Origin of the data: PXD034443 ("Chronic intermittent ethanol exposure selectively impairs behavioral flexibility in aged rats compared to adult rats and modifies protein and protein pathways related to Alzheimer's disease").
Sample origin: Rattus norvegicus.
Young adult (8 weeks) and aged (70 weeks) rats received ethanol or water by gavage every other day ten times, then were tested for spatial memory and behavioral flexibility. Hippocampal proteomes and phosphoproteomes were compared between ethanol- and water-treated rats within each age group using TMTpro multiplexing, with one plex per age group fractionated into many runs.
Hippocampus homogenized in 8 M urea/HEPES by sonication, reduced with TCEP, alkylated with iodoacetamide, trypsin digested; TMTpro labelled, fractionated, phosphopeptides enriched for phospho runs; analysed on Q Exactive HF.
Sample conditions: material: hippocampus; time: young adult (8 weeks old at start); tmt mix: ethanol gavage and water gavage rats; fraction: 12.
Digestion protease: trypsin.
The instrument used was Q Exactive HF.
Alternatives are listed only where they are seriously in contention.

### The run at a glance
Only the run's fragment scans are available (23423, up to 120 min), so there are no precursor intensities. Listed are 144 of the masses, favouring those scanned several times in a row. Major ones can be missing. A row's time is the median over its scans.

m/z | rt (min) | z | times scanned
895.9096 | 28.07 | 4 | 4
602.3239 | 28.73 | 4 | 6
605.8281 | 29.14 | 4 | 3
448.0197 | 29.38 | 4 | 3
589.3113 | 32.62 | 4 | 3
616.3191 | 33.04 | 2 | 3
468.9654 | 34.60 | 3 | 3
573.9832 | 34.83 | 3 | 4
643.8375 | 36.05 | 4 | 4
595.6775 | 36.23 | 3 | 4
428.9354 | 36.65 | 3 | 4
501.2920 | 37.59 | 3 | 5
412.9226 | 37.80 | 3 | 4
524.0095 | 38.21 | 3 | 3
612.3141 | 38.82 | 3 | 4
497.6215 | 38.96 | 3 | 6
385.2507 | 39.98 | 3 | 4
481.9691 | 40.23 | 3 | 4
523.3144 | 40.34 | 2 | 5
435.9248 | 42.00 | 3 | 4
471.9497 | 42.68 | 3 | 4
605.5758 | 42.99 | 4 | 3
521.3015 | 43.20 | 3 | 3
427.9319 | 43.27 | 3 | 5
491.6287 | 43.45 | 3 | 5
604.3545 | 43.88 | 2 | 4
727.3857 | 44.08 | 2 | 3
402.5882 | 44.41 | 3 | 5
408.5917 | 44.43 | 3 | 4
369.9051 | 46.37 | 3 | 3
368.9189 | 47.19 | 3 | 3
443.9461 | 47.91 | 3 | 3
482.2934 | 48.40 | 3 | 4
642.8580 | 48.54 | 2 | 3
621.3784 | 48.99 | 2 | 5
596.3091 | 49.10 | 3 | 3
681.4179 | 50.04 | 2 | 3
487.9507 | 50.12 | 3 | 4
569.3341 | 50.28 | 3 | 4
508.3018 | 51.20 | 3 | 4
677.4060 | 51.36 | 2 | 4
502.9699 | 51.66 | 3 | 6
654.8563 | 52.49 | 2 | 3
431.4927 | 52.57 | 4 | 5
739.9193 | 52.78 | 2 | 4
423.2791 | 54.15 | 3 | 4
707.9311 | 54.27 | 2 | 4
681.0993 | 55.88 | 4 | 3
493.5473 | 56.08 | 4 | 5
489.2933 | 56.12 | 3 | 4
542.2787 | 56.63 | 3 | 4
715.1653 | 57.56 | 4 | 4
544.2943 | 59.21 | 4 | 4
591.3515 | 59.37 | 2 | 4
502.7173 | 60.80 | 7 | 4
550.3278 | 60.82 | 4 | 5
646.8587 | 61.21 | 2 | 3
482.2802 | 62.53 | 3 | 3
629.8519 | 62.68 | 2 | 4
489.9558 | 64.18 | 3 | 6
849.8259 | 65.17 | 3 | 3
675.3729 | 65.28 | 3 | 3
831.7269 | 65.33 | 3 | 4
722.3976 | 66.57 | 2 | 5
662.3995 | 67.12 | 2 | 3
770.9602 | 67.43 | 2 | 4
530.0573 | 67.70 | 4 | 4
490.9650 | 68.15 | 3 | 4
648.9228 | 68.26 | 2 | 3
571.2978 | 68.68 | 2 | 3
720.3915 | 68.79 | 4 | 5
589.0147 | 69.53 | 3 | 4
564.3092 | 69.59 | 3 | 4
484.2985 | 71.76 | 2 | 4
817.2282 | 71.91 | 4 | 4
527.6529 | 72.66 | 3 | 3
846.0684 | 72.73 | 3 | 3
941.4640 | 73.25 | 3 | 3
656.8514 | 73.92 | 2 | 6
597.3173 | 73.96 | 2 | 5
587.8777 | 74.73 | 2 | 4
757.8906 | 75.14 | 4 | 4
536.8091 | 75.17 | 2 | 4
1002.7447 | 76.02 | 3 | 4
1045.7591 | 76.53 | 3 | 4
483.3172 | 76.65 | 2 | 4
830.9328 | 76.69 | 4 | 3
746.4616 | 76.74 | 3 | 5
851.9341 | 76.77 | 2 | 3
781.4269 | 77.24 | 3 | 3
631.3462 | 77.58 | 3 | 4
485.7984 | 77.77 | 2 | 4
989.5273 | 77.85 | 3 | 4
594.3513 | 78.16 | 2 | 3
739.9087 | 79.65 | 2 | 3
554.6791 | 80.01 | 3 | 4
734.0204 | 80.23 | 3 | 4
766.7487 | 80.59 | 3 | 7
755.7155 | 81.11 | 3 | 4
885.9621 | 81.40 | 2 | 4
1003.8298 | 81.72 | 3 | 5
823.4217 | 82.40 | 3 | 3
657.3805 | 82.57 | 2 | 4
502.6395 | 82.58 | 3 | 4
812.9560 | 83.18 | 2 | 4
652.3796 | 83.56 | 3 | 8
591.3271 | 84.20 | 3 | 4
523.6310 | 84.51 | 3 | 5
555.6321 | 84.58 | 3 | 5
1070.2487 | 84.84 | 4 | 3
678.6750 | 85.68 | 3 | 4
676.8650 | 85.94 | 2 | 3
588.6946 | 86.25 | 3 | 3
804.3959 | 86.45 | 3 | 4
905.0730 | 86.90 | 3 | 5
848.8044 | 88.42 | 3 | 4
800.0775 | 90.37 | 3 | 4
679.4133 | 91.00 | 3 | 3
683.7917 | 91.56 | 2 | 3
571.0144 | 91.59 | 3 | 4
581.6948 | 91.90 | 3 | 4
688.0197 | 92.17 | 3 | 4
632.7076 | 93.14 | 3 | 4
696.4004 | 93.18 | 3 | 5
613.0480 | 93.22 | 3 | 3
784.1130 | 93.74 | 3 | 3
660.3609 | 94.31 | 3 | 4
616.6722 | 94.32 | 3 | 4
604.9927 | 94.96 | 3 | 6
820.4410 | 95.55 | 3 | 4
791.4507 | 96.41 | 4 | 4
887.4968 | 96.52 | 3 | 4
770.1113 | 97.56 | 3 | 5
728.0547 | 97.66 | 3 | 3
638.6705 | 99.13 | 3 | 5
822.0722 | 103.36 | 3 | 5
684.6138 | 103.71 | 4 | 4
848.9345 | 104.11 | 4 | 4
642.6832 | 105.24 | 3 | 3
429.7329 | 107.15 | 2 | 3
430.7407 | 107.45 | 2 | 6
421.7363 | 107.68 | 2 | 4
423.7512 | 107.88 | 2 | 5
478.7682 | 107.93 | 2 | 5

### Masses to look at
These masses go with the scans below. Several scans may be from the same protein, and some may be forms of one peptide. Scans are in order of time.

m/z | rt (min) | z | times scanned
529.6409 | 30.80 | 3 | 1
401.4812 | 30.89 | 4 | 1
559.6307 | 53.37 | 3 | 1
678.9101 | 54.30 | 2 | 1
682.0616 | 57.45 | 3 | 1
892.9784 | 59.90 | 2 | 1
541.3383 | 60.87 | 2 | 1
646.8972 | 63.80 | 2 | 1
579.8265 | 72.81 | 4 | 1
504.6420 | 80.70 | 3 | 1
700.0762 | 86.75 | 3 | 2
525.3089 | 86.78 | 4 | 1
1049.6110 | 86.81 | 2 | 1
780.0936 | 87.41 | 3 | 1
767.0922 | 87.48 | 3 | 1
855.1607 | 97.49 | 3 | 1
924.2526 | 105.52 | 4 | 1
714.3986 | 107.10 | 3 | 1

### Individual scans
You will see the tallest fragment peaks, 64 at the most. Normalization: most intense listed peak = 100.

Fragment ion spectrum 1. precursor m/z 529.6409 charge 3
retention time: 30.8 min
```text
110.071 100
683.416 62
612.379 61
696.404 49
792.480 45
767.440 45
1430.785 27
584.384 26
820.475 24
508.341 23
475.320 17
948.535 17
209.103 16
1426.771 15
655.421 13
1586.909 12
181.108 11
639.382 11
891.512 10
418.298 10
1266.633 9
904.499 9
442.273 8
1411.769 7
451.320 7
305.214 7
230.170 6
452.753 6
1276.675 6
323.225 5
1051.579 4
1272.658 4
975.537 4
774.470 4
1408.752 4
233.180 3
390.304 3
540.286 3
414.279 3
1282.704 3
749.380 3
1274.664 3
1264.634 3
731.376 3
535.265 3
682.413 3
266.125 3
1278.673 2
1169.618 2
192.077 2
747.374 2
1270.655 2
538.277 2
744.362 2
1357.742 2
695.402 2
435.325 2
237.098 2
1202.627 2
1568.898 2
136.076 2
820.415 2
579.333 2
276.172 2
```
ID: [TMTpro]-LGHAHAGMGK[TMTpro] (prob. 0.99)
Fragment ions:
110.07  immonium H
683.42  b4
612.38  b3
696.40  y4
792.48  a5
767.44  y5
584.38  a3
820.48  b5
508.34  y2
475.32  b2
948.54  b7
209.10  int. HA
655.42  a4
1586.91  precursor
181.11  int. HA-CO
639.38  y3
891.51  b6
418.30  b1
904.50  y6
451.32  y1
305.21  intact tag
452.75  y6++
975.54  y7
390.30  a1
540.29  b8++
266.13  int. GHA
1169.62  y9

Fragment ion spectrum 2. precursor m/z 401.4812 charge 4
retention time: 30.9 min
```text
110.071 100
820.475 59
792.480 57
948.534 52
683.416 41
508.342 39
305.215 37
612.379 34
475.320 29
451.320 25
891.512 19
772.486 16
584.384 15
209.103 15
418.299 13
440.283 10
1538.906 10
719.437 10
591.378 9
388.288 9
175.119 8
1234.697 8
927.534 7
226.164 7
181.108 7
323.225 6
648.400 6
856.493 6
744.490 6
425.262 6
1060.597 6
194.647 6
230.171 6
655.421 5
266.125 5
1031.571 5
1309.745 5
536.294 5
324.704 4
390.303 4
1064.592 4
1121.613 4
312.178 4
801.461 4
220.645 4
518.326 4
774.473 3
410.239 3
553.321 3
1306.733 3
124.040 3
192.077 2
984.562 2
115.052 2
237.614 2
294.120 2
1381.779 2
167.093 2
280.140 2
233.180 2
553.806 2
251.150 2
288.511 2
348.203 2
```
Against scan 1, the neutral mass is about 15.99 Da heavier. Shared peaks include scan 1's b2, b3, b4, b5, b6, b7, y1 and y2.
ID: [TMTpro]-LGHAHAGM[Oxidation]GK[TMTpro] (prob. 0.95); else [TMTpro]-IGHAHSGMGK[TMTpro] (prob. 0.05)
More than one sequence is compatible with the scan.
Fragment ions, assuming the first:
110.07  immonium H
820.48  b5
792.48  a5
948.53  b7
683.42  b4
508.34  y2
305.22  intact tag
612.38  b3
475.32  b2
451.32  y1
891.51  b6
584.38  a3
209.10  int. HA
418.30  b1
719.44  y5-CH4SO
591.38  y3-CH4SO
927.53  y7-CH4SO
226.16  y1++
181.11  int. HA-CO
648.40  y4-CH4SO
856.49  y6-CH4SO
655.42  a4
266.13  int. GHA
1031.57  b8-CH4SO
390.30  a1
1064.59  y8-CH4SO
1121.61  y9-CH4SO
280.14  int. AHA

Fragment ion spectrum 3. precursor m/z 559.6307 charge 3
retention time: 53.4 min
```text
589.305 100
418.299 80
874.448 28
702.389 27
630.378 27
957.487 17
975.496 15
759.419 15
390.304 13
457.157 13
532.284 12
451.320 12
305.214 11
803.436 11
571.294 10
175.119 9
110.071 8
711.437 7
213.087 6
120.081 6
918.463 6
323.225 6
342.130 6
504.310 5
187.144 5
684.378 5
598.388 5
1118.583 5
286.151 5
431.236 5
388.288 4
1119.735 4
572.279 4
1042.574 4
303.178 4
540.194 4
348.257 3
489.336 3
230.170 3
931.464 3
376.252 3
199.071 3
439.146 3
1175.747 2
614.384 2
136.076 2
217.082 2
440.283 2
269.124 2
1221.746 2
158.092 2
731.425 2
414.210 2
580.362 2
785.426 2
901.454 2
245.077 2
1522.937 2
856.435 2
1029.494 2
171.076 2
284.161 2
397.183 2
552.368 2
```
ID: [TMTpro]-IPDEDTIGTQQR (prob. 0.99)
Fragment ions:
589.31  y5
418.30  b1
874.45  b5
702.39  y6
630.38  b3
957.49  b6-H2O
975.50  b6
759.42  b4
390.30  a1
457.16  int. PDED
532.28  y4
305.21  intact tag
803.44  y7
571.29  y5-H2O
175.12  y1
213.09  int. PD
918.46  y8
342.13  int. PDE
684.38  y6-H2O
286.15  y2-NH3
431.24  y3
572.28  y5-NH3
303.18  y2
199.07  int. DT-H2O
217.08  int. DT
158.09  y1-NH3
731.43  a4
414.21  y3-NH3
785.43  y7-H2O
245.08  int. DE
856.44  b5-H2O
1029.49  y9-H2O

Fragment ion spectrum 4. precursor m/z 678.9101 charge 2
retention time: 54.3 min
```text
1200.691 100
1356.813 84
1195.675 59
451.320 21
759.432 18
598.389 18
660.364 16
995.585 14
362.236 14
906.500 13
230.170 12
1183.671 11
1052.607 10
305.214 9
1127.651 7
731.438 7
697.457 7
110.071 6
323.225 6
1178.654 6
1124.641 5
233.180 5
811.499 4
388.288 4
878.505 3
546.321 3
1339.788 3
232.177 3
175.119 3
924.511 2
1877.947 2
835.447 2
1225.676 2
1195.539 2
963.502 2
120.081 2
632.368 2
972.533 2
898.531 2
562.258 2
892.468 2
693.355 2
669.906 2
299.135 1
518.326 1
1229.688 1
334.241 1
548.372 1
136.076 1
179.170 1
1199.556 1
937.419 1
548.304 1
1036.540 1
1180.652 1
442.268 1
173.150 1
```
ID: [TMTpro]-GPSNVFK[TMTpro] (prob. 0.99)
Fragment ions:
1356.81  precursor
451.32  y1
759.43  b5
598.39  y2
660.36  b4
995.59  y6
362.24  b1
906.50  b6
305.21  intact tag
731.44  a5
697.46  y3
811.50  y4
878.51  a6
546.32  b3
120.08  immonium F
632.37  a4
898.53  y5
669.91  precursor-H2O++
299.14  int. PSN
518.33  a3
334.24  a1

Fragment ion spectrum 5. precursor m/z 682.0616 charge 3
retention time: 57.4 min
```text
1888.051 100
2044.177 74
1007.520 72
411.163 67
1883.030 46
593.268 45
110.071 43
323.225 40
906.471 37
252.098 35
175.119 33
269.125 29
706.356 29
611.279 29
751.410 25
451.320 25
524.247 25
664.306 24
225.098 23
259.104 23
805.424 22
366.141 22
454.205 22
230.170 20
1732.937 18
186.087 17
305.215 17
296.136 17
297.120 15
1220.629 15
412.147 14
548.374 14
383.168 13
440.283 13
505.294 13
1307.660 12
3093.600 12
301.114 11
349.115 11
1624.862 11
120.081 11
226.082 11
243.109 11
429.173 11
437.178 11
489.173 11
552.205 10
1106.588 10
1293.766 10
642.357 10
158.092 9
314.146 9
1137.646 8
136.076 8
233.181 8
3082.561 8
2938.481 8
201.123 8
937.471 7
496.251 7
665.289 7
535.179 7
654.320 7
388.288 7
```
ID: [TMTpro]-K[TMTpro]SPSVADFSTQIR (prob. 0.90)
Fragment ions:
2044.18  precursor
175.12  y1
751.41  y6
305.22  intact tag
1220.63  y11
1307.66  y12
120.08  immonium F
1293.77  b7
158.09  y1-NH3
937.47  y8

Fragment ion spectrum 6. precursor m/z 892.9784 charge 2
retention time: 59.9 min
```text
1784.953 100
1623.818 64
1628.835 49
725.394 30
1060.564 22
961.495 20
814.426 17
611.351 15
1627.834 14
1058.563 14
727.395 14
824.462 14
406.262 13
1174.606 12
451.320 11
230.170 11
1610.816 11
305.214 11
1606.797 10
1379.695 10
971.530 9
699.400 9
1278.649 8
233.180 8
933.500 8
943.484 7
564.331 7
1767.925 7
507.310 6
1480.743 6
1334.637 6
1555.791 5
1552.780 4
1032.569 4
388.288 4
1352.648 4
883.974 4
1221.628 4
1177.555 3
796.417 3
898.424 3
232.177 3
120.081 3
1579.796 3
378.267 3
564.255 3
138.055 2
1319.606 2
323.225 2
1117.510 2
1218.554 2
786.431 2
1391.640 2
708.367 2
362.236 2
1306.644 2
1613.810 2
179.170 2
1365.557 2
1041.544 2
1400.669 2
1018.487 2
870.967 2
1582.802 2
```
ID: [TMTpro]-TTGYSFVNC[Carbamidomethyl]K[TMTpro] (prob. 0.99)
Fragment ions:
1784.95  precursor
725.39  y3
1060.56  b7
961.50  b6
814.43  b5
611.35  y2
1058.56  y6
727.40  b4
824.46  y4
406.26  b1
1174.61  b8
451.32  y1
305.21  intact tag
1379.70  y9
971.53  y5
699.40  a4
1278.65  y8
933.50  a6
943.48  b6-H2O
564.33  b3
507.31  b2
1334.64  b9
1032.57  a7
883.97  precursor-H2O++
1221.63  y7
796.42  b5-H2O
120.08  immonium F
378.27  a1
786.43  a5
708.37  y3-NH3
1306.64  a9
1041.54  y6-NH3

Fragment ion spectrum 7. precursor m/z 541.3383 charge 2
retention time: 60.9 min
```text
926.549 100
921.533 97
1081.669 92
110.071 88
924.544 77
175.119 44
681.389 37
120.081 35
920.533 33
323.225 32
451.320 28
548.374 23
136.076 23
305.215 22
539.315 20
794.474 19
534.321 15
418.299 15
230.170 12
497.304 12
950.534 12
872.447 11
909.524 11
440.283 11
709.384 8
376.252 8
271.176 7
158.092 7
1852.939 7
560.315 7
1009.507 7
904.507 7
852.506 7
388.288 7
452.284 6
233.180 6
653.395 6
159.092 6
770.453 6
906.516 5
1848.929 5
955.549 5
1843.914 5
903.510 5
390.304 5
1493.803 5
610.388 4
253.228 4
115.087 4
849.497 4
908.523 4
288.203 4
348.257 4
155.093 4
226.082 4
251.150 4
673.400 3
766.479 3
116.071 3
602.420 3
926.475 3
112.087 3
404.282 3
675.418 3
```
ID: [TMTpro]-GTAFIIR (prob. 0.95)
Fragment ions:
1081.67  precursor
175.12  y1
681.39  b4
120.08  immonium F
305.22  intact tag
794.47  b5
534.32  b3
271.18  y2-NH3
158.09  y1-NH3
653.40  a4
288.20  y2
766.48  a5
112.09  immonium R-NH3

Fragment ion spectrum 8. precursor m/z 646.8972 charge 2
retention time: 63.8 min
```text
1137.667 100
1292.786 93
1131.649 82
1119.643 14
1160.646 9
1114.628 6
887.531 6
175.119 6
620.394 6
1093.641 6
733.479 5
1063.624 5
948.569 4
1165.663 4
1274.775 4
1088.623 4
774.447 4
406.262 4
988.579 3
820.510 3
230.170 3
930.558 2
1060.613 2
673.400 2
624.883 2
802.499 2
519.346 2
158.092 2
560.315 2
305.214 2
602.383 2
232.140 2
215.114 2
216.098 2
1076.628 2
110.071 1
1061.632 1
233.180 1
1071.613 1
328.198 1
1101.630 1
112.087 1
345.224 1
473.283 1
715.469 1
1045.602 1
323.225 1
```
ID: [TMTpro]-TLTLSQIGR (prob. 0.99)
Fragment ions:
1292.79  precursor
887.53  y8
175.12  y1
620.39  b3
733.48  b4
948.57  b6
774.45  y7
406.26  b1
820.51  b5
930.56  b6-H2O
673.40  y6
802.50  b5-H2O
519.35  b2
158.09  y1-NH3
560.32  y5
305.21  intact tag
602.38  b3-H2O
232.14  y2
215.11  y2-NH3
328.20  y3-NH3
112.09  immonium R-NH3
345.22  y3
473.28  y4
715.47  b4-H2O

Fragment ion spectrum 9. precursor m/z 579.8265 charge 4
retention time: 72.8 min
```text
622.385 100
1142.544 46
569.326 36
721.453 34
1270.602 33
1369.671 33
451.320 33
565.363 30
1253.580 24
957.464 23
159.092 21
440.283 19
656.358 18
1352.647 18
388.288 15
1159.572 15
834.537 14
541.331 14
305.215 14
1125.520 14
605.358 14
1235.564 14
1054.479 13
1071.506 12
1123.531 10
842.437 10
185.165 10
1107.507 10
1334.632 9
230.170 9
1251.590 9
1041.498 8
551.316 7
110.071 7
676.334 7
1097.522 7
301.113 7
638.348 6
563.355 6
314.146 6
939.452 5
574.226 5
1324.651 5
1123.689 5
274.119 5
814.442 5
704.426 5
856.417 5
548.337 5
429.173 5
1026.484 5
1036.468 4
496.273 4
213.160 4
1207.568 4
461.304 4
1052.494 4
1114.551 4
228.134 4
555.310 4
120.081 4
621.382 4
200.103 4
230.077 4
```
ID: [TMTpro]-TYSWDNAQVLLVGNK[TMTpro] (prob. 0.60); else [TMTpro]-TYSWDNAQVILVGNK[TMTpro] (prob. 0.40)
These differ only by I and L, which have the same mass.
Fragment ions, assuming the first:
622.39  y3
1142.54  b7
569.33  b2
721.45  y4
1270.60  b8
1369.67  b9
451.32  y1
565.36  y2
1253.58  b8-NH3
957.46  b5
159.09  immonium W
656.36  b3
1352.65  b9-NH3
834.54  y5
541.33  a2
305.22  intact tag
1125.52  b7-NH3
605.36  y3-NH3
1054.48  b6-NH3
1071.51  b6
842.44  b4
185.17  int. VL-CO
551.32  b2-H2O
301.11  int. DNA
638.35  b3-H2O
314.15  int. NAQ
939.45  b5-H2O
274.12  int. SW
814.44  a4
704.43  y4-NH3
548.34  y2-NH3
429.17  int. DNAQ
213.16  int. VL
1114.55  a7
228.13  int. QV
200.10  int. AQ
230.08  int. DN

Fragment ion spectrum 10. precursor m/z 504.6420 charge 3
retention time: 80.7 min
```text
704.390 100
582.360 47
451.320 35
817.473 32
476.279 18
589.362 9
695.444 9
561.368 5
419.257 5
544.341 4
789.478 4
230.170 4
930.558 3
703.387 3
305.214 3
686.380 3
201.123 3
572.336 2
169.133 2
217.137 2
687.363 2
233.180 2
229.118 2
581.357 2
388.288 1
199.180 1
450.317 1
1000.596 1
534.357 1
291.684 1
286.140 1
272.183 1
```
ID: [TMTpro]-NGIDLLMK[TMTpro] (prob. 0.99)
Fragment ions:
704.39  b4
582.36  y2
451.32  y1
817.47  b5
476.28  b2
589.36  b3
695.44  y3
561.37  a3
419.26  b1
789.48  a5
930.56  b6
305.21  intact tag
686.38  b4-H2O
201.12  int. ID-CO
572.34  b3-NH3
687.36  b4-NH3
229.12  int. ID
291.68  y2++
286.14  int. GID

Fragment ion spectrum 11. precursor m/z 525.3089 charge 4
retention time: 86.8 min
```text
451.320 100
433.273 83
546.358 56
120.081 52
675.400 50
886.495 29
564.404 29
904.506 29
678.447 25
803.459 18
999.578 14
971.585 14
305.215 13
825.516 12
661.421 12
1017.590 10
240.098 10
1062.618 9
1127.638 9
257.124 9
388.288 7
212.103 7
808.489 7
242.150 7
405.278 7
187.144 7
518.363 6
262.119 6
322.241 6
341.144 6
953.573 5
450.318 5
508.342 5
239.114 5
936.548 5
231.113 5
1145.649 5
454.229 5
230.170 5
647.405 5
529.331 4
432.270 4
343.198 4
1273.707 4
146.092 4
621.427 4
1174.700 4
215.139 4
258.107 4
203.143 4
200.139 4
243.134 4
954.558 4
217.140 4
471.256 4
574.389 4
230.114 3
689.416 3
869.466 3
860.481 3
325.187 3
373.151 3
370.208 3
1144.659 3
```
ID: [TMTpro]-QLEQTLQQFNIK[TMTpro] (prob. 0.99)
Fragment ions:
451.32  y1
433.27  b1
546.36  b2
120.08  immonium F
675.40  b3
886.50  b5-H2O
564.40  y2
904.51  b5
678.45  y3
803.46  b4
999.58  b6-H2O
305.22  intact tag
825.52  y4
661.42  y3-NH3
1017.59  b6
240.10  int. EQ-H2O
1127.64  b7-H2O
257.12  int. QQ
212.10  int. QT-H2O
808.49  y4-NH3
242.15  int. LQ
405.28  a1
187.14  int. TL-CO
518.36  a2
262.12  int. FN
953.57  y5
936.55  y5-NH3
1145.65  b7
647.41  a3
529.33  b2-NH3
343.20  int. QTL
1273.71  b8
215.14  int. TL
258.11  int. EQ
243.13  int. LE
471.26  int. QTLQ
230.11  int. QT
325.19  int. QTL-H2O
370.21  int. LQQ

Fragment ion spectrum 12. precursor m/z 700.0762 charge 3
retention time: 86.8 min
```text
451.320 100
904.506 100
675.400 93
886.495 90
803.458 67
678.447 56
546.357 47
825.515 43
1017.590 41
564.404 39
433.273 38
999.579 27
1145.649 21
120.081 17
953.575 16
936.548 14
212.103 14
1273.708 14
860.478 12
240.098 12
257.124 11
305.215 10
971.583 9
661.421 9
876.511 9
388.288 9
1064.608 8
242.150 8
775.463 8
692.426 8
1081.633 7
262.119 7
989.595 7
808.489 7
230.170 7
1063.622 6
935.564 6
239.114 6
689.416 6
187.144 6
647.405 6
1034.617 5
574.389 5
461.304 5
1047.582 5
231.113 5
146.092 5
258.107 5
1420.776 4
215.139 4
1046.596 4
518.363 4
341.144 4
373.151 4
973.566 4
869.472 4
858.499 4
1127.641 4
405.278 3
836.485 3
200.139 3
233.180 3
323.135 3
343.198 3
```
The same neutral mass as scan 11, at another charge and at about the same time. Recurring here: scan 11's b6, b7, b8, y1, y2, y3, y4 and y5.
ID: [TMTpro]-QLEQTLQQFNIK[TMTpro] (prob. 0.99)
Fragment ions:
451.32  y1
904.51  b5
675.40  b3
886.50  b5-H2O
803.46  b4
678.45  y3
546.36  b2
825.52  y4
1017.59  b6
564.40  y2
433.27  b1
999.58  b6-H2O
1145.65  b7
120.08  immonium F
953.58  y5
936.55  y5-NH3
1273.71  b8
240.10  int. EQ-H2O
257.12  int. QQ
305.22  intact tag
661.42  y3-NH3
876.51  a5
1064.61  y6-NH3
242.15  int. LQ
775.46  a4
1081.63  y6
262.12  int. FN
989.60  a6
808.49  y4-NH3
187.14  int. TL-CO
647.41  a3
258.11  int. EQ
1420.78  b9
215.14  int. TL
518.36  a2
1127.64  b7-H2O
405.28  a1
343.20  int. QTL

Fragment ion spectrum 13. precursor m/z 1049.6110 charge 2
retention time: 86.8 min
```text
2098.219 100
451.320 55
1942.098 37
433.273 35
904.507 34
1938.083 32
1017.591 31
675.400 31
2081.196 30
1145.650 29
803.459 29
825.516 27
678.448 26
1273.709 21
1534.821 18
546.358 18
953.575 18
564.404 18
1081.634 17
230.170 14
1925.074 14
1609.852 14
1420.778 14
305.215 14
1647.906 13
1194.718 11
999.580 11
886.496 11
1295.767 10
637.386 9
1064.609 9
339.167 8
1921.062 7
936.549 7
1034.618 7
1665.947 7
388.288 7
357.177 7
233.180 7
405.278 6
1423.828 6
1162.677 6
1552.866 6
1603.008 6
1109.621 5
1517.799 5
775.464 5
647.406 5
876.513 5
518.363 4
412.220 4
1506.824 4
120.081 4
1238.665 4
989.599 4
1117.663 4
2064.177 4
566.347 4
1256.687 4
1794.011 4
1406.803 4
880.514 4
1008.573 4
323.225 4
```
The same neutral mass as scan 12, at another charge and at about the same time. Recurring here: scan 12's b8, b9, y1, y2, y3, y4, y5 and y6.
ID: [TMTpro]-QLEQTLQQFNIK[TMTpro] (prob. 0.99)
Fragment ions:
2098.22  precursor
451.32  y1
433.27  b1
904.51  b5
1017.59  b6
675.40  b3
1145.65  b7
803.46  b4
825.52  y4
678.45  y3
1273.71  b8
1534.82  b10
546.36  b2
953.58  y5
564.40  y2
1081.63  y6
1420.78  b9
305.22  intact tag
1647.91  b11
1194.72  y7
999.58  b6-H2O
886.50  b5-H2O
1295.77  y8
1064.61  y6-NH3
936.55  y5-NH3
1665.95  y11
405.28  a1
1423.83  y9
1552.87  y10
1517.80  b10-NH3
775.46  a4
647.41  a3
876.51  a5
518.36  a2
1506.82  a10
120.08  immonium F
989.60  a6
1256.69  b8-NH3
1406.80  y9-NH3

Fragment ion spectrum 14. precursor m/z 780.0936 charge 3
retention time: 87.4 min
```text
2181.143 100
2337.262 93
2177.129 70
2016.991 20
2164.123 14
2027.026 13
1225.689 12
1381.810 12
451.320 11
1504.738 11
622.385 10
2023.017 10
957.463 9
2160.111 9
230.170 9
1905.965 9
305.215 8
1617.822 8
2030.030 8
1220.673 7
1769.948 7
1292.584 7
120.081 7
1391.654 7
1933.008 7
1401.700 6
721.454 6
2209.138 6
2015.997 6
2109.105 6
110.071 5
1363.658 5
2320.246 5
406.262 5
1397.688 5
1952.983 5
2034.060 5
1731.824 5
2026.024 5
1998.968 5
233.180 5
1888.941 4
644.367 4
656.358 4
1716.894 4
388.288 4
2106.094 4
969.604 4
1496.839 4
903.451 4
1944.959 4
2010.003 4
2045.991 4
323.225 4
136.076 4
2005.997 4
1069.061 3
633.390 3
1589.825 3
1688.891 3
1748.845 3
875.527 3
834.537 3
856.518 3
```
ID: none found

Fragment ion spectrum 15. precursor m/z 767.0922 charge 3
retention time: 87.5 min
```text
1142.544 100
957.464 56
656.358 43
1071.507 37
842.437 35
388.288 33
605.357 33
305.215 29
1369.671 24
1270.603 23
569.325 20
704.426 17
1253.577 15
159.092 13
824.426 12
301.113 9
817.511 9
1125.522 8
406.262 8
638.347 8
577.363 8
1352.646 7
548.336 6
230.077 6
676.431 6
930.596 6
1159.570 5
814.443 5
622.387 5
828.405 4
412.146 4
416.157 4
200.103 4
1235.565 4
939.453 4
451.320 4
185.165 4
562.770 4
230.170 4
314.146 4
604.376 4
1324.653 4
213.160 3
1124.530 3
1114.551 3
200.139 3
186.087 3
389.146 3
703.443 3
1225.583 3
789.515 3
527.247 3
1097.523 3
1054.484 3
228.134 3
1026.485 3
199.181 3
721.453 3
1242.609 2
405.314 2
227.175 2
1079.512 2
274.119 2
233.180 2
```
ID: not identified

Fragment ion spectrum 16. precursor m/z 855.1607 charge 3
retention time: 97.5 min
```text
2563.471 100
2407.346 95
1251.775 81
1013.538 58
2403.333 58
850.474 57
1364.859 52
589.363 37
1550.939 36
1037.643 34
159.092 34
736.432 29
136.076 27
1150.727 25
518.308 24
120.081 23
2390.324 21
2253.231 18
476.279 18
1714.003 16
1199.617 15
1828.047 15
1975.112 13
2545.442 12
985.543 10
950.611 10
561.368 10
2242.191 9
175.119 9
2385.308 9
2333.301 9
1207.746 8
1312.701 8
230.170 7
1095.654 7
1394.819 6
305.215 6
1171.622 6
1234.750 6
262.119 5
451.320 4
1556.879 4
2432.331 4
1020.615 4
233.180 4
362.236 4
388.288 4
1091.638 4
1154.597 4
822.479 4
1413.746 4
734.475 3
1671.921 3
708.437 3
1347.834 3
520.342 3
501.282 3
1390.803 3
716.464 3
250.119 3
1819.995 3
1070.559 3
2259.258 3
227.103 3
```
ID: [TMTpro]-GNIFNYWITISK[TMTpro]PVFR (prob. 0.99)
Fragment ions:
2563.47  precursor
1251.78  y8
1013.54  b6
850.47  b5
1364.86  y9
589.36  b3
1550.94  y10
1037.64  y6
159.09  immonium W
736.43  b4
136.08  immonium Y
1150.73  y7
518.31  y4
120.08  immonium F
476.28  b2
1714.00  y11
1199.62  b7
1828.05  y12
1975.11  y13
985.54  a6
950.61  y5
561.37  a3
175.12  y1
1312.70  b8
305.22  intact tag
1171.62  a7
1234.75  y8-NH3
262.12  int. FN
1020.62  y6-NH3
362.24  b1
822.48  a5
1413.75  b9
734.48  int. TISK[TMTpro]
708.44  a4
1347.83  y9-NH3
520.34  int. SK[TMTpro]
501.28  y4-NH3
716.46  int. SK[TMTpro]PV

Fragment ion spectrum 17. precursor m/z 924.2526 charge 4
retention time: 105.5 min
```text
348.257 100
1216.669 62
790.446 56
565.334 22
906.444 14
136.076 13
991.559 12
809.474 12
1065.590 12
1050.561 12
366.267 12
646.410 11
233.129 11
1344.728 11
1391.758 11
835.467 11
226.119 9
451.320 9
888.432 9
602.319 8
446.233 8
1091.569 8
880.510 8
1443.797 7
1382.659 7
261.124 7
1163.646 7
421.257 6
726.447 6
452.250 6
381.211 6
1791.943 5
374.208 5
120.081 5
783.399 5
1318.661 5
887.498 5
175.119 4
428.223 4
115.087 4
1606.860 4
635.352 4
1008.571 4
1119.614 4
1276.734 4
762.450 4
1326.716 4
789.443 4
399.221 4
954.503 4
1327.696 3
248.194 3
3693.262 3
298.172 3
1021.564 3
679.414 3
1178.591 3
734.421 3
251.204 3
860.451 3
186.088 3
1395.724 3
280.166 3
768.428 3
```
ID: [TMTpro]-M[Oxidation]LPQPYLLDPSITLGQYVQPQGVTVVDFVR (prob. 0.99)
Fragment ions:
1216.67  y11
790.45  b4
565.33  b2
136.08  immonium Y
991.56  y9
1050.56  b6
233.13  int. PY-CO
1344.73  y12
1391.76  b9
835.47  y7
226.12  int. PQ
602.32  int. PYLLD
1443.80  y13
261.12  int. PY
1163.65  b7
421.26  y3
726.45  b4-CH4SO
452.25  b1
1791.94  y16
374.21  int. PYL
120.08  immonium F
887.50  b5
175.12  y1
1606.86  y14
635.35  y5
1119.61  y10
1276.73  b8
762.45  a4
1326.72  y12-H2O
1327.70  y12-NH3
734.42  y6
186.09  int. GQ

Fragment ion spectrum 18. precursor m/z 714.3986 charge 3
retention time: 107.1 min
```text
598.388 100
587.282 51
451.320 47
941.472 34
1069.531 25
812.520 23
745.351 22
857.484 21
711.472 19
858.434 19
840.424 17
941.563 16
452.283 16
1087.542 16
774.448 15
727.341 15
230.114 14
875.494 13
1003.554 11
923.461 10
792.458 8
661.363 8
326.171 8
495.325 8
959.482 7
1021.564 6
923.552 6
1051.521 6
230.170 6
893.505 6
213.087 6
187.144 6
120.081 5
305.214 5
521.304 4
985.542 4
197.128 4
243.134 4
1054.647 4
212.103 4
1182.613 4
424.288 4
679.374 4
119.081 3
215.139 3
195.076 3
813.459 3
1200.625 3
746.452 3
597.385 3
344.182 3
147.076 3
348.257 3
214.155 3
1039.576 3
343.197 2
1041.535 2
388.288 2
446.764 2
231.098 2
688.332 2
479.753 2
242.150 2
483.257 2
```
ID: no peptide assigned

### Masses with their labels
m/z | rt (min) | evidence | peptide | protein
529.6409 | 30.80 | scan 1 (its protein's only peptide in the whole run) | [TMTpro]-LGHAHAGMGK[TMTpro] | Syn3 (rests on one peptide)
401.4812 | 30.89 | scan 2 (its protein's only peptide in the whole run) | [TMTpro]-LGHAHAGM[Oxidation]GK[TMTpro] | Syn3 (rests on one peptide)
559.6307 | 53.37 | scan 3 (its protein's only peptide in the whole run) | [TMTpro]-IPDEDTIGTQQR | R3hdm1 (rests on one peptide)
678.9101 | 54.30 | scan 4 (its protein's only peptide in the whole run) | [TMTpro]-GPSNVFK[TMTpro] | Mtrex (rests on one peptide)
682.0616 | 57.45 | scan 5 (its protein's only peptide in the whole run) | [TMTpro]-K[TMTpro]SPSVADFSTQIR | Cand2 (rests on one peptide)
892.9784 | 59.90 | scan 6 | [TMTpro]-TTGYSFVNC[Carbamidomethyl]K[TMTpro] | Tsfm
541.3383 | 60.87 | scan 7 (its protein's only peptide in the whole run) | [TMTpro]-GTAFIIR | Igf2r (rests on one peptide)
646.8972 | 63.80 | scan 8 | [TMTpro]-TLTLSQIGR | Psmd5
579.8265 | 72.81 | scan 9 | [TMTpro]-TYSWDNAQVLLVGNK[TMTpro] (I or L uncertain) | Rab3a (or a close relative)
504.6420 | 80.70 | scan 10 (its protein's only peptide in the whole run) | [TMTpro]-NGIDLLMK[TMTpro] | Arpc5l (rests on one peptide)
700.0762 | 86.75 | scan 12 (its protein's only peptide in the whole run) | [TMTpro]-QLEQTLQQFNIK[TMTpro] | Arfip2 (rests on one peptide)
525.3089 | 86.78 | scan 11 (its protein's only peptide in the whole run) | [TMTpro]-QLEQTLQQFNIK[TMTpro] | Arfip2 (rests on one peptide)
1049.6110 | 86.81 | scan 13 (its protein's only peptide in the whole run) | [TMTpro]-QLEQTLQQFNIK[TMTpro] | Arfip2 (rests on one peptide)
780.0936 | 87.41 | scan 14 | unassigned | -
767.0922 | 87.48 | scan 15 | unassigned | -
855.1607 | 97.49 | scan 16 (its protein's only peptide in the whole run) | [TMTpro]-GNIFNYWITISK[TMTpro]PVFR | Tmem126a (rests on one peptide)
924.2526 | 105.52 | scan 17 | [TMTpro]-M[Oxidation]LPQPYLLDPSITLGQYVQPQGVTVVDFVR | Tsfm
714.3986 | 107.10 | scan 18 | unassigned | -

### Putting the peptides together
- Scans 6 and 17: 2 peptides of Elongation factor Ts, mitochondrial (Tsfm, Q9QYU2). These scans cover residues 55-64 and 282-311 of its 324 residues.